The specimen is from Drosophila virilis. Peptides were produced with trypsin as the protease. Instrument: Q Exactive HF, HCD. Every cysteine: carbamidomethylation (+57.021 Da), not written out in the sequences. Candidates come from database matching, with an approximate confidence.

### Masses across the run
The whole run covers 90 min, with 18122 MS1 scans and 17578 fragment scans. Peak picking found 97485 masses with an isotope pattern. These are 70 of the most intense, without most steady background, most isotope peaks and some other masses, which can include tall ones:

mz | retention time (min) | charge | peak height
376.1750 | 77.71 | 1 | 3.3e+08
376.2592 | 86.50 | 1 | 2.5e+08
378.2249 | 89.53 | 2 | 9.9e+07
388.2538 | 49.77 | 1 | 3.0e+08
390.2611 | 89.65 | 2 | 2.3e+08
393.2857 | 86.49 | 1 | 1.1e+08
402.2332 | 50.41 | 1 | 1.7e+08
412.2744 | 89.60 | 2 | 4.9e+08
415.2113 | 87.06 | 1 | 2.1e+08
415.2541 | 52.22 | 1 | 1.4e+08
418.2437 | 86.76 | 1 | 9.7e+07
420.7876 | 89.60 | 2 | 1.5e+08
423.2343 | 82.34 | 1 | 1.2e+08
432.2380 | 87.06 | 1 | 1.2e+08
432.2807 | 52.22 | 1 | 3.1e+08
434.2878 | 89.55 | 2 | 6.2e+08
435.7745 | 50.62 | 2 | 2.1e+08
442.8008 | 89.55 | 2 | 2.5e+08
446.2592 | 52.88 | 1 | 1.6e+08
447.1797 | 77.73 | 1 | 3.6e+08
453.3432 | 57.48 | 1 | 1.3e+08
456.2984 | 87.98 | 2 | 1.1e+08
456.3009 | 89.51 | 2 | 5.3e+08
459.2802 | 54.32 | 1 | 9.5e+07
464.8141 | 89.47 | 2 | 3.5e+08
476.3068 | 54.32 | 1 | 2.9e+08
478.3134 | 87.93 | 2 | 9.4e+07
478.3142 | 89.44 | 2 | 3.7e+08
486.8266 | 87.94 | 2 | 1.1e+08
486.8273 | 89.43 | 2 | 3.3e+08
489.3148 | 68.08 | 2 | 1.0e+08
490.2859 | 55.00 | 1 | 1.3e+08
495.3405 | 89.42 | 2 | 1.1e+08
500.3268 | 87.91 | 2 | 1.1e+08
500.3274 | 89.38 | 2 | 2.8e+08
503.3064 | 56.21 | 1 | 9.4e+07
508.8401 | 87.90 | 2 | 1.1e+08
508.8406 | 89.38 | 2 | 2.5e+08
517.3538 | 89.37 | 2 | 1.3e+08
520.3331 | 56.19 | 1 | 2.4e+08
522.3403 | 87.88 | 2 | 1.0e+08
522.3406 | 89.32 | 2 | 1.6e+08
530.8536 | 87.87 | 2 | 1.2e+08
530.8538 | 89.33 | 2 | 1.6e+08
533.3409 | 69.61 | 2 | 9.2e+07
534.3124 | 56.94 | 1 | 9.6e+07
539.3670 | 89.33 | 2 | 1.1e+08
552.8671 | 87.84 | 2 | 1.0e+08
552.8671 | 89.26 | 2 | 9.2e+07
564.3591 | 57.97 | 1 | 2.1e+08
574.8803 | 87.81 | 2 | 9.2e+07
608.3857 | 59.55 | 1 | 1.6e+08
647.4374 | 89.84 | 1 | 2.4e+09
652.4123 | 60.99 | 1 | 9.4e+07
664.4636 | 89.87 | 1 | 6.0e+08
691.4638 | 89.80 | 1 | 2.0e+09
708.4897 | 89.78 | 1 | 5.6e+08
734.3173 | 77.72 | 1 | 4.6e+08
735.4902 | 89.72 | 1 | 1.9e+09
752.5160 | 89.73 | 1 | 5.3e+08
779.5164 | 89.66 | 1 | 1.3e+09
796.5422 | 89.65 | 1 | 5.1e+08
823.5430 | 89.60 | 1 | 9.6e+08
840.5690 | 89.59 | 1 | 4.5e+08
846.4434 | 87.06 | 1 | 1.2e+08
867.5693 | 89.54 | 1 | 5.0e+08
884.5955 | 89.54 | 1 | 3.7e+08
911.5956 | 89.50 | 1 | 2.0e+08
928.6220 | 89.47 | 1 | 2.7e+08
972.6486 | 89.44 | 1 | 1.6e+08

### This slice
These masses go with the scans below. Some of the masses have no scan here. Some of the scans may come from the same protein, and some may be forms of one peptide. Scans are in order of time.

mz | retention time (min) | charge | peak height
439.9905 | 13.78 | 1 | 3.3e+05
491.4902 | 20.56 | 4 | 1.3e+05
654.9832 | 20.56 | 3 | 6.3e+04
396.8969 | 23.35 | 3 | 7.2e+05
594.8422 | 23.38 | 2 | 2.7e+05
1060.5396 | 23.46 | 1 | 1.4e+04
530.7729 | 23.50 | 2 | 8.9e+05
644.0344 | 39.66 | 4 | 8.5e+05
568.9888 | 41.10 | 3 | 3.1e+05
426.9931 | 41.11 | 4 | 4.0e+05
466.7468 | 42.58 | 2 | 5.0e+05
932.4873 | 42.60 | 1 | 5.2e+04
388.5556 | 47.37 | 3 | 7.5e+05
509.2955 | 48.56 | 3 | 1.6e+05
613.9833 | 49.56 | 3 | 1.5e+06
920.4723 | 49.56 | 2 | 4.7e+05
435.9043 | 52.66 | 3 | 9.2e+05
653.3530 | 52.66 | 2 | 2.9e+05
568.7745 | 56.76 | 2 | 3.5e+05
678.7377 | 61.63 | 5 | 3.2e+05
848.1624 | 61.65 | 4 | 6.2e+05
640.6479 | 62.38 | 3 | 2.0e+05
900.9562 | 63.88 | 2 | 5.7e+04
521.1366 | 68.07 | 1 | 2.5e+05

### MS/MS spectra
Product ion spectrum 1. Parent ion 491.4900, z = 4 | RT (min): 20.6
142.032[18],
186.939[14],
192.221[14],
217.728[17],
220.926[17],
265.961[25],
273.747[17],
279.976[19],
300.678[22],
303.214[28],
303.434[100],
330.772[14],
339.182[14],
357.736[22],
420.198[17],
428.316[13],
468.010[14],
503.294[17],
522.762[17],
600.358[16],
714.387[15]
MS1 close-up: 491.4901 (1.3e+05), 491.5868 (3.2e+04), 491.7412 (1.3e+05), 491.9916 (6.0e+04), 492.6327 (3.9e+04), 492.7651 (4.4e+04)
Marked peaks:
  303.214 y2 +KR
  503.294 y4 +AE
  600.358 y5 +P
  300.678 y5 2+
  714.387 y7 +GG
  522.762 y11 2+
  420.198 b4
Potential peptides: {"HGPQKQNEGASDGGPAEKR": "90%"}
Source protein: Protein no-on-transient A (Dvir\nonA, B4M1S7)

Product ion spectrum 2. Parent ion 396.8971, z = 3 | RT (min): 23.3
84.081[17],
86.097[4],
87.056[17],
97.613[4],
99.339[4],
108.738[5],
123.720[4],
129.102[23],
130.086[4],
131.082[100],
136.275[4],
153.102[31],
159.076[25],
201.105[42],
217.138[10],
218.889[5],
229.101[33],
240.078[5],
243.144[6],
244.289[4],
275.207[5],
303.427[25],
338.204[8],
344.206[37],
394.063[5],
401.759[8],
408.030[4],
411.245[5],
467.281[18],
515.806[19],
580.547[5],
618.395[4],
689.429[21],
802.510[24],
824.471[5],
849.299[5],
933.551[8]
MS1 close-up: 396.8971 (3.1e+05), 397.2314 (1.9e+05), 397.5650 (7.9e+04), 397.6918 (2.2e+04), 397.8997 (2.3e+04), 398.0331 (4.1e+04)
Marked peaks:
  275.207 y2 +KK
  618.395 y5 +TNK
  689.429 y6 +A
  802.510 y7 +L
  401.759 y7 2+
  933.551 y8 +M
  467.281 y8 2+
  515.806 y9 2+ +P
  344.206 y9 3+
  159.076 b2 +SA
  129.102 y1-H2O
  130.086 y1-NH3
  131.082 a2
  201.105 PM-CO internal
  229.101 PM internal
  243.144 NK internal
  84.081 immonium K-NH3
  86.097 immonium L/I
  87.056 immonium N
Potential peptides: {"SAPMLATNKKK": "99%"}
Source protein: Serine/threonine-protein phosphatase (Dvir\GJ14803, B4MEF0)

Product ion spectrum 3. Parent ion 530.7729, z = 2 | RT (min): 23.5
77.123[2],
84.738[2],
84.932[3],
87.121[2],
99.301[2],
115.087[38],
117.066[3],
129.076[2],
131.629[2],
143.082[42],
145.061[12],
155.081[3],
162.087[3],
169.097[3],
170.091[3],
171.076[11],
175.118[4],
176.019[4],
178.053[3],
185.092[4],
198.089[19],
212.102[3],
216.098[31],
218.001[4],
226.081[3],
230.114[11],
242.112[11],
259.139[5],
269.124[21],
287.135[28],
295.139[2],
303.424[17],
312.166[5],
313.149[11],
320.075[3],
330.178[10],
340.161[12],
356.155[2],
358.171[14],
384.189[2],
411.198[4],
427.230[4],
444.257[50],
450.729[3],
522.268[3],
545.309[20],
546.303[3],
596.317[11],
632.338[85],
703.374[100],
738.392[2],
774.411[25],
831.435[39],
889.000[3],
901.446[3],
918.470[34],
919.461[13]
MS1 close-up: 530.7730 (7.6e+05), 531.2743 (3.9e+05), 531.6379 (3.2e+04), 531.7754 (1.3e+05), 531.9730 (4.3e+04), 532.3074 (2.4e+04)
Marked peaks:
  175.118 y1 +R
  444.257 y4 +PAT
  545.309 y5 +T
  632.338 y6 +S
  703.374 y7 +A
  774.411 y8 +A
  831.435 y9 +G
  918.470 y10 +S
  143.082 b2 +AA
  230.114 b3 +S
  287.135 b4 +G
  358.171 b5 +A
  259.139 y2-NH3
  330.178 y3-NH3
  427.230 y4-NH3
  901.446 y10-NH3
  450.729 y10-H2O 2+
  212.102 b3-H2O
  269.124 b4-H2O
  340.161 b5-H2O
  411.198 b6-H2O
  115.087 a2
  117.066 SG-CO internal
  145.061 SG internal
  169.097 PA internal
  198.089 ASG-H2O internal
  216.098 ASG internal
Potential peptides: {"AASGAASTPATR": "99%"}
Source protein: F-box-like/WD repeat-containing protein ebi (Dvir\GJ17774, B4LTL0)

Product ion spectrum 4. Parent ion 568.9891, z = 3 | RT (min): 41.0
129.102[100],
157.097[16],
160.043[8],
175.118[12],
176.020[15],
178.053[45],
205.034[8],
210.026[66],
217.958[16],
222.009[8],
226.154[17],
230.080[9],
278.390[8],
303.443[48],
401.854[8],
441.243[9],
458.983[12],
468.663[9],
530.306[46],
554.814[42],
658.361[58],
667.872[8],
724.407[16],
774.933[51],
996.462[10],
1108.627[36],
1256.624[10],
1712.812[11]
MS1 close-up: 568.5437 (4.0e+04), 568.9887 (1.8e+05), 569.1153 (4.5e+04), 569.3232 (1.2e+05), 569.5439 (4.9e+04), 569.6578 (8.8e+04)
Marked peaks:
  175.118 y1 +R
  530.306 y6
  658.361 y7 +Q
  1108.627 y11
  554.814 y11 2+
  724.407 y15 2+
  774.933 y16 2+ +T
  157.097 b2 +GV
  129.102 a2
  226.154 PK internal
Potential peptides: {"GVTGGPKPPQKQGAGGIR": "90%"}
Source protein: Uncharacterized protein, isoform A (Dvir\GJ13096, B4LEZ0)

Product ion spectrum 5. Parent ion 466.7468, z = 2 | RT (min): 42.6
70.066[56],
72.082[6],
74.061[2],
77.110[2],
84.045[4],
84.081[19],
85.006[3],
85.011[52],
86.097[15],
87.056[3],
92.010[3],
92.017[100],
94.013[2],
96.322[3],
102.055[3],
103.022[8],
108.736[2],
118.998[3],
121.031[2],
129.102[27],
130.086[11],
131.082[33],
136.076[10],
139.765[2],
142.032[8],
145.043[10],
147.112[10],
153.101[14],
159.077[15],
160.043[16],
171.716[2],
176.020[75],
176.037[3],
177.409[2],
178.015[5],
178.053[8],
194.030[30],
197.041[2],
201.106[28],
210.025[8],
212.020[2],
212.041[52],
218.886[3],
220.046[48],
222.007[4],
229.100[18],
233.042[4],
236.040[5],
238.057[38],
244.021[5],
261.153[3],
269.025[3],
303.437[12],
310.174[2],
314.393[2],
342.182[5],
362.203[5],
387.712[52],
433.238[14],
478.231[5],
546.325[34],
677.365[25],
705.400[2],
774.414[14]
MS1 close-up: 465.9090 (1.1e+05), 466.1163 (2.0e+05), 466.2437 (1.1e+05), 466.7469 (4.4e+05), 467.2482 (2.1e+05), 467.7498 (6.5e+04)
Compared with scan 2, the neutral mass is about 256.19 Da lighter. Recurring here: scan 2's b2. Shifted by that mass, divided by the ion's charge: scan 2's y5 to 362.203 (y3 here), y6 to 433.238 (y4 here), y7 to 546.325 (y5 here), y8 to 677.365 (y6 here), y9 2+ to 387.712 (y7 2+ here).
Marked peaks:
  147.112 y1 +K
  261.153 y2 +N
  362.203 y3 +T
  433.238 y4 +A
  546.325 y5 +L
  677.365 y6 +M
  774.414 y7 +P
  387.712 y7 2+
  159.077 b2 +SA
  129.102 y1-H2O
  130.086 y1-NH3
  131.082 a2
  342.182 PML internal
  70.066 immonium P
  74.061 immonium T
  84.081 immonium K-NH3
  86.097 immonium L/I
  87.056 immonium N
Potential peptides: {"SAPMLATNK": "99%"}
Source protein: Serine/threonine-protein phosphatase (Dvir\GJ14803, B4MEF0)

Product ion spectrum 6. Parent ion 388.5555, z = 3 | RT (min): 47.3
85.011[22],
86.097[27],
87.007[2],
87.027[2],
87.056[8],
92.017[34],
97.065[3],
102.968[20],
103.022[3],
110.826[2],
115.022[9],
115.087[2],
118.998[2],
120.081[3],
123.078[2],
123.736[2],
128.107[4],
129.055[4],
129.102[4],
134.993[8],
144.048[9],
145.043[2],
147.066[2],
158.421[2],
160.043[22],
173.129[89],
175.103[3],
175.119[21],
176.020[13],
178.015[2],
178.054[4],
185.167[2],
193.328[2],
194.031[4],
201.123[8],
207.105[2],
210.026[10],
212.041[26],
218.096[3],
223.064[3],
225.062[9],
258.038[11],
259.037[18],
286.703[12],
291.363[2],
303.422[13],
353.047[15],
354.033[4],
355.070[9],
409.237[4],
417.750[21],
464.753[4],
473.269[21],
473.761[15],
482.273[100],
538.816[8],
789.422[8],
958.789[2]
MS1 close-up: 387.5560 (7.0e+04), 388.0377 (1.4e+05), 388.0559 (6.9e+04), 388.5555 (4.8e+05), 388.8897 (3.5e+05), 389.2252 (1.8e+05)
Marked peaks:
  175.119 y1 +R
  286.703 y4 2+ +RLK
  417.750 y6 2+ +FD
  482.273 y7 2+ +E
  538.816 y8 2+ +I
  201.123 b2 +SI
  409.237 y6-NH3 2+
  473.269 y7-H2O 2+
  473.761 y7-NH3 2+
  173.129 a2
  86.097 immonium L/I
  120.081 immonium F
Potential peptides: {"SIEFDRLKR": "80%"}
Source protein: Uncharacterized protein, isoform A (Dvir\GJ13096, B4LEZ0), if the peptide is right

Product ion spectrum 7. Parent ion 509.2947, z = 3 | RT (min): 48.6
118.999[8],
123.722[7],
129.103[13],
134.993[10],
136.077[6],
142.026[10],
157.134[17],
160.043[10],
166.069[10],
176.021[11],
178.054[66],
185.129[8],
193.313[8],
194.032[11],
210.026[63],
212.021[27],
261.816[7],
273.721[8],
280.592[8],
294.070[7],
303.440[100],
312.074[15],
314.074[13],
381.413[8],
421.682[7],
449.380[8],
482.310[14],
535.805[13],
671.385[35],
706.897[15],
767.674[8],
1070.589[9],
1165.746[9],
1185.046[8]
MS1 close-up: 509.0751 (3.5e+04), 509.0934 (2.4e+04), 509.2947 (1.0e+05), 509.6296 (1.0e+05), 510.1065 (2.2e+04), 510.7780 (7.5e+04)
Marked peaks:
  1070.589 y11
  535.805 y11 2+
  671.385 y14 2+ +GTL
  706.897 y15 2+ +A
  185.129 b2 +LA
  157.134 a2
Potential peptides: {"LAGTLGSGAKEAPVVR": "60%"}
Source protein: Kinesin motor domain-containing protein (Dvir\GJ13594, B4LE25), if the peptide is right

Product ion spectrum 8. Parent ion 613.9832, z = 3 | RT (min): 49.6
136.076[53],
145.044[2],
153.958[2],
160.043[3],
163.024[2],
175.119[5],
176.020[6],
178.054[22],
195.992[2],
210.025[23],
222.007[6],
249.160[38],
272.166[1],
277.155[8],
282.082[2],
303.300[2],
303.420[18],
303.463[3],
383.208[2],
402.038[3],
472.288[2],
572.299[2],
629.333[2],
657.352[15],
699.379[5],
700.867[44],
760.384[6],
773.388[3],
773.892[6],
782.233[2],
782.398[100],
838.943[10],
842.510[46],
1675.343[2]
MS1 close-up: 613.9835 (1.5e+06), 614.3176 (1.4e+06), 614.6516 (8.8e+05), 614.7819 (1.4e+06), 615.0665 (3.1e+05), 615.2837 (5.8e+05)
Marked peaks:
  175.119 y1 +R
  699.379 y6
  572.299 y10 2+
  657.352 y12 2+ +GI
  700.867 y13 2+ +S
  782.398 y14 2+ +Y
  838.943 y15 2+ +L
  277.155 b2 +YL
  383.208 y3-NH3
  773.388 y14-H2O 2+
  773.892 y14-NH3 2+
  760.384 b14-H2O 2+
  249.160 a2
  136.076 immonium Y
Potential peptides: {"YLYSGINSSRPTTPQR": "90%"}
Source protein: Serine/threonine-protein phosphatase (Dvir\GJ14803, B4MEF0)

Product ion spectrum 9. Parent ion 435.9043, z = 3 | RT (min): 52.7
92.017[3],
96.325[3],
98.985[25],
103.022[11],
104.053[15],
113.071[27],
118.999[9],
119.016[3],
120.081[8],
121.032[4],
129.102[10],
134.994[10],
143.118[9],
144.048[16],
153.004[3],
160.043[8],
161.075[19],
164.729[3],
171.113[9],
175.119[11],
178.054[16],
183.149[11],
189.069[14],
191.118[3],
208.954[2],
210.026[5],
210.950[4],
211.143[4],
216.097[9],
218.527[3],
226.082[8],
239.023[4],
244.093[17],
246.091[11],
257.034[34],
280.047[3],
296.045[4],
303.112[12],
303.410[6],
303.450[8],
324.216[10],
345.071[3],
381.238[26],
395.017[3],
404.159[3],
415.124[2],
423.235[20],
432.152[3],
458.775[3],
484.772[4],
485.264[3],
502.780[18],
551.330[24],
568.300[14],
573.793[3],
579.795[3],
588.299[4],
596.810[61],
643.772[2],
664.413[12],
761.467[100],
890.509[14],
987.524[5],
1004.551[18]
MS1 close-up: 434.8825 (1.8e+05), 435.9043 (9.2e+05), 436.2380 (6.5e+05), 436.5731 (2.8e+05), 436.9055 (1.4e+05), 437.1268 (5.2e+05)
Marked peaks:
  175.119 y1 +R
  423.235 y3 +TF
  551.330 y4 +K
  664.413 y5 +I
  761.467 y6 +P
  381.238 y6 2+
  890.509 y7 +E
  1004.551 y8 +N
  502.780 y8 2+
  568.300 y9 2+ +M
  596.810 y10 2+ +G
  171.113 b2 +LG
  987.524 y8-NH3
  588.299 y10-NH3 2+
  143.118 a2
  161.075 GM-CO internal
  183.149 PI-CO internal
  189.069 GM internal
  211.143 PI internal
  216.097 NE-CO internal
  226.082 NE-H2O internal
  244.093 NE internal
  246.091 MN internal
  303.112 GMN internal
  432.152 GMNE internal
  104.053 immonium M
  120.081 immonium F
Potential peptides: {"LGMNEPIKTFR": "99%"}
Source protein: F-box-like/WD repeat-containing protein ebi (Dvir\GJ17774, B4LTL0)

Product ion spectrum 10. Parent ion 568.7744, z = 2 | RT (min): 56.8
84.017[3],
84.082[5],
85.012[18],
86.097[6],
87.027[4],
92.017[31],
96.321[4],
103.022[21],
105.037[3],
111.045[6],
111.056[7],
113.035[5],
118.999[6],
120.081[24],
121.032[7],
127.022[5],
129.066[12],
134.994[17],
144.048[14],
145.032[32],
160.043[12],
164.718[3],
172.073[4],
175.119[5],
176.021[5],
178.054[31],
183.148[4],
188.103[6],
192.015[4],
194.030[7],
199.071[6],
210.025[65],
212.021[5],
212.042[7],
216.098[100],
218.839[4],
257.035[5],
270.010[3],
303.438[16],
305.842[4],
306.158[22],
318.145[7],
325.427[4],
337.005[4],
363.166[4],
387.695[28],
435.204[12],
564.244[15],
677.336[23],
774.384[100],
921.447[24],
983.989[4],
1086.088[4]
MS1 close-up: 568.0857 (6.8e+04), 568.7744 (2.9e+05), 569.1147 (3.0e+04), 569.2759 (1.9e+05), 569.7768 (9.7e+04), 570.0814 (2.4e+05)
Marked peaks:
  175.119 y1 +R
  306.158 y2 +M
  435.204 y3 +E
  564.244 y4 +E
  677.336 y5 +L
  774.384 y6 +P
  387.695 y6 2+
  921.447 y7 +F
  216.098 b2 +TN
  363.166 b3 +F
  199.071 b2-NH3
  188.103 a2
  86.097 immonium L/I
  120.081 immonium F
Potential peptides: {"TNFPLEEMR": "99%"}
Source protein: Uncharacterized protein, isoform A (Dvir\GJ17920, B4MDX0)

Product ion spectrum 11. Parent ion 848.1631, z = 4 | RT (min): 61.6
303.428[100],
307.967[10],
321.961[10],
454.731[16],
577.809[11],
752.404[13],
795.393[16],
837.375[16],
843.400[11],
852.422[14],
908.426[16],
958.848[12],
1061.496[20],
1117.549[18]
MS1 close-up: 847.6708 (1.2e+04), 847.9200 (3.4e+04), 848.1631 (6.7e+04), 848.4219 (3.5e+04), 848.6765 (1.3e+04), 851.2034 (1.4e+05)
Marked peaks:
  837.375 y9
  908.426 y10 +A
  795.393 y16 2+
  1061.496 y20 2+
  454.731 b8 2+
  577.809 b10 2+ +VF
  1117.549 y12-NH3
  843.400 parent-H2O 4+
Potential peptides: {"VLRGHESEVFICAWN[Deamidated]PSRDLLASGSGDSTAR via the M+1 peak": "35%", "VLRGHESEVFICAWNPSRDLLASGSGDSTAR via the M+2 peak": "25%"}
A deamidated peptide is hard to tell from a heavier isotope of the unmodified one.
Source protein: F-box-like/WD repeat-containing protein ebi (Dvir\GJ17774, B4LTL0), if the peptide is right

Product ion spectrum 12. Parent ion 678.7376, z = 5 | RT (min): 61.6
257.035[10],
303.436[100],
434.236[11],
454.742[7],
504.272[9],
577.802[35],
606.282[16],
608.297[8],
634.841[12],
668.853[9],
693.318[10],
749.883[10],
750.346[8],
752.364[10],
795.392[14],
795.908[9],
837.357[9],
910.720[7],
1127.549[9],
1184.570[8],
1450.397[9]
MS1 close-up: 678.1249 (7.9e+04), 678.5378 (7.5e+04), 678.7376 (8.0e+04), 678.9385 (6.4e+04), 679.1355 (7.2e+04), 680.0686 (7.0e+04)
Marked peaks:
  434.236 y4
  606.282 y6 +GD
  693.318 y7 +S
  750.346 y8 +G
  837.357 y9 +S
  795.392 y16 2+
  504.272 b9 2+
  577.802 b10 2+ +F
  749.883 b13 2+ +ICA
  1127.549 b19 2+
Potential peptides: {"VLRGHESEVFICAWNPSRDLLASGSGDSTAR via the M+2 peak": "90%"}
Source protein: F-box-like/WD repeat-containing protein ebi (Dvir\GJ17774, B4LTL0)

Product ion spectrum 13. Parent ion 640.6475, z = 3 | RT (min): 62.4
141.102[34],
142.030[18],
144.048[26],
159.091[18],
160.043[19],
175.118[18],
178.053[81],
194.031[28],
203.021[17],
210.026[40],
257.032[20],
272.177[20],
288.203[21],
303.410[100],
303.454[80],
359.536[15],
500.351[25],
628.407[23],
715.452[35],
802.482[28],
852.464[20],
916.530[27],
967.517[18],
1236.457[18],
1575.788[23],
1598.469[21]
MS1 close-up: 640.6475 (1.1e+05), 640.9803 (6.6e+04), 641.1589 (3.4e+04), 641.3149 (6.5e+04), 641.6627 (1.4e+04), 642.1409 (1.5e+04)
Marked peaks:
  175.118 y1 +R
  288.203 y2 +L
  500.351 y4 +LV
  628.407 y5 +Q
  715.452 y6 +S
  802.482 y7 +S
  916.530 y8 +N
  272.177 a2
  159.091 immonium W
Potential peptides: {"IWDMSDANANSSQLVLR": "90%"}
Source protein: F-box-like/WD repeat-containing protein ebi (Dvir\GJ17774, B4LTL0)

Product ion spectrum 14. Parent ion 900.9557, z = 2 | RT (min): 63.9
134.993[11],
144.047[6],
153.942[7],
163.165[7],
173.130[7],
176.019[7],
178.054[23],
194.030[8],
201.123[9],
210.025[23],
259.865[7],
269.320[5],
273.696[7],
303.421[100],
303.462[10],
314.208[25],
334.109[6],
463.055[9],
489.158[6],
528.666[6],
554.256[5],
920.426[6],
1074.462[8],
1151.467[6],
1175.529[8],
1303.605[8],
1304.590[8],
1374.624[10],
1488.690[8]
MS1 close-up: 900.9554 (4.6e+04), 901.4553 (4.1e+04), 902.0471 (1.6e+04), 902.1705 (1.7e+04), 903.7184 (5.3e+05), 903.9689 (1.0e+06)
Marked peaks:
  554.256 y4
  1074.462 y8
  1175.529 y9 +T
  1303.605 y10 +Q
  1374.624 y11 +A
  201.123 b2 +SL
  314.208 b3 +L
  173.130 a2
Potential peptides: {"SLLLAQTEEYVEYSR": "99%"}
Source protein: Pre-mRNA-splicing factor SLU7 (Dvir\GJ26298, A0A0Q9WRZ7)

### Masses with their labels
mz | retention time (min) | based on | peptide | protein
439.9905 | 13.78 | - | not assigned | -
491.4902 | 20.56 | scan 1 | HGPQKQNEGASDGGPAEKR | Dvir\nonA
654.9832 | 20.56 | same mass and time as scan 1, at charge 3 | HGPQKQNEGASDGGPAEKR | Dvir\nonA
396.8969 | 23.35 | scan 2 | SAPMLATNKKK | Serine/threonine-protein phosphatase (B4MEF0)
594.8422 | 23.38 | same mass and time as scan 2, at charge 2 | SAPMLATNKKK | Serine/threonine-protein phosphatase (B4MEF0)
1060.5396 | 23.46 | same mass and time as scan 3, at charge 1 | AASGAASTPATR | F-box-like/WD repeat-containing protein ebi (B4LTL0)
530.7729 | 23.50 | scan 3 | AASGAASTPATR | F-box-like/WD repeat-containing protein ebi (B4LTL0)
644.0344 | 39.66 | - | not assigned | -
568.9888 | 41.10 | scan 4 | GVTGGPKPPQKQGAGGIR | Uncharacterized protein, isoform A (B4LEZ0)
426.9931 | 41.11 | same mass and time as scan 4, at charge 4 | GVTGGPKPPQKQGAGGIR | Uncharacterized protein, isoform A (B4LEZ0)
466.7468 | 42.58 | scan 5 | SAPMLATNK | Serine/threonine-protein phosphatase (B4MEF0)
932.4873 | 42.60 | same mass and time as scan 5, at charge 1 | SAPMLATNK | Serine/threonine-protein phosphatase (B4MEF0)
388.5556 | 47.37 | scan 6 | SIEFDRLKR (uncertain) | Uncharacterized protein, isoform A (B4LEZ0), if the peptide is right
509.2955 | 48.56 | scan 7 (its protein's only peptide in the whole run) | LAGTLGSGAKEAPVVR (uncertain) | Kinesin motor domain-containing protein (B4LE25), if the peptide is right (rests on one peptide)
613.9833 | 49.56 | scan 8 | YLYSGINSSRPTTPQR | Serine/threonine-protein phosphatase (B4MEF0)
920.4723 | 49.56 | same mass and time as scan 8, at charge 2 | YLYSGINSSRPTTPQR | Serine/threonine-protein phosphatase (B4MEF0)
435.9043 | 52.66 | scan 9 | LGMNEPIKTFR | F-box-like/WD repeat-containing protein ebi (B4LTL0)
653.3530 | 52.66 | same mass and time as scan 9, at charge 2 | LGMNEPIKTFR | F-box-like/WD repeat-containing protein ebi (B4LTL0)
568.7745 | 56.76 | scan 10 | TNFPLEEMR | Uncharacterized protein, isoform A (B4MDX0)
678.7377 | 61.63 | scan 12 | VLRGHESEVFICAWNPSRDLLASGSGDSTAR via the M+2 peak | F-box-like/WD repeat-containing protein ebi (B4LTL0)
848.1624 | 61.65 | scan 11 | VLRGHESEVFICAWN[Deamidated]PSRDLLASGSGDSTAR via the M+1 peak (only a guess) | F-box-like/WD repeat-containing protein ebi (B4LTL0), if the peptide is right
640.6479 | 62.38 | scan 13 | IWDMSDANANSSQLVLR | F-box-like/WD repeat-containing protein ebi (B4LTL0)
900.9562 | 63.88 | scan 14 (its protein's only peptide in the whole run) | SLLLAQTEEYVEYSR | Pre-mRNA-splicing factor SLU7 (A0A0Q9WRZ7) (rests on one peptide)
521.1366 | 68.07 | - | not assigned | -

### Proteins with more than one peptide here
- Scans 2, 5 and 8: 3 peptides of Serine/threonine-protein phosphatase (Dvir\GJ14803, B4MEF0). These scans cover residues 420-446 of its 446 residues.
- Scans 3, 9, 12 and 13: 4 peptides of F-box-like/WD repeat-containing protein ebi (Dvir\GJ17774, B4LTL0). These scans cover residues 289-300, 360-407 and 531-541 of its 710 residues. Scan 11 may belong here too.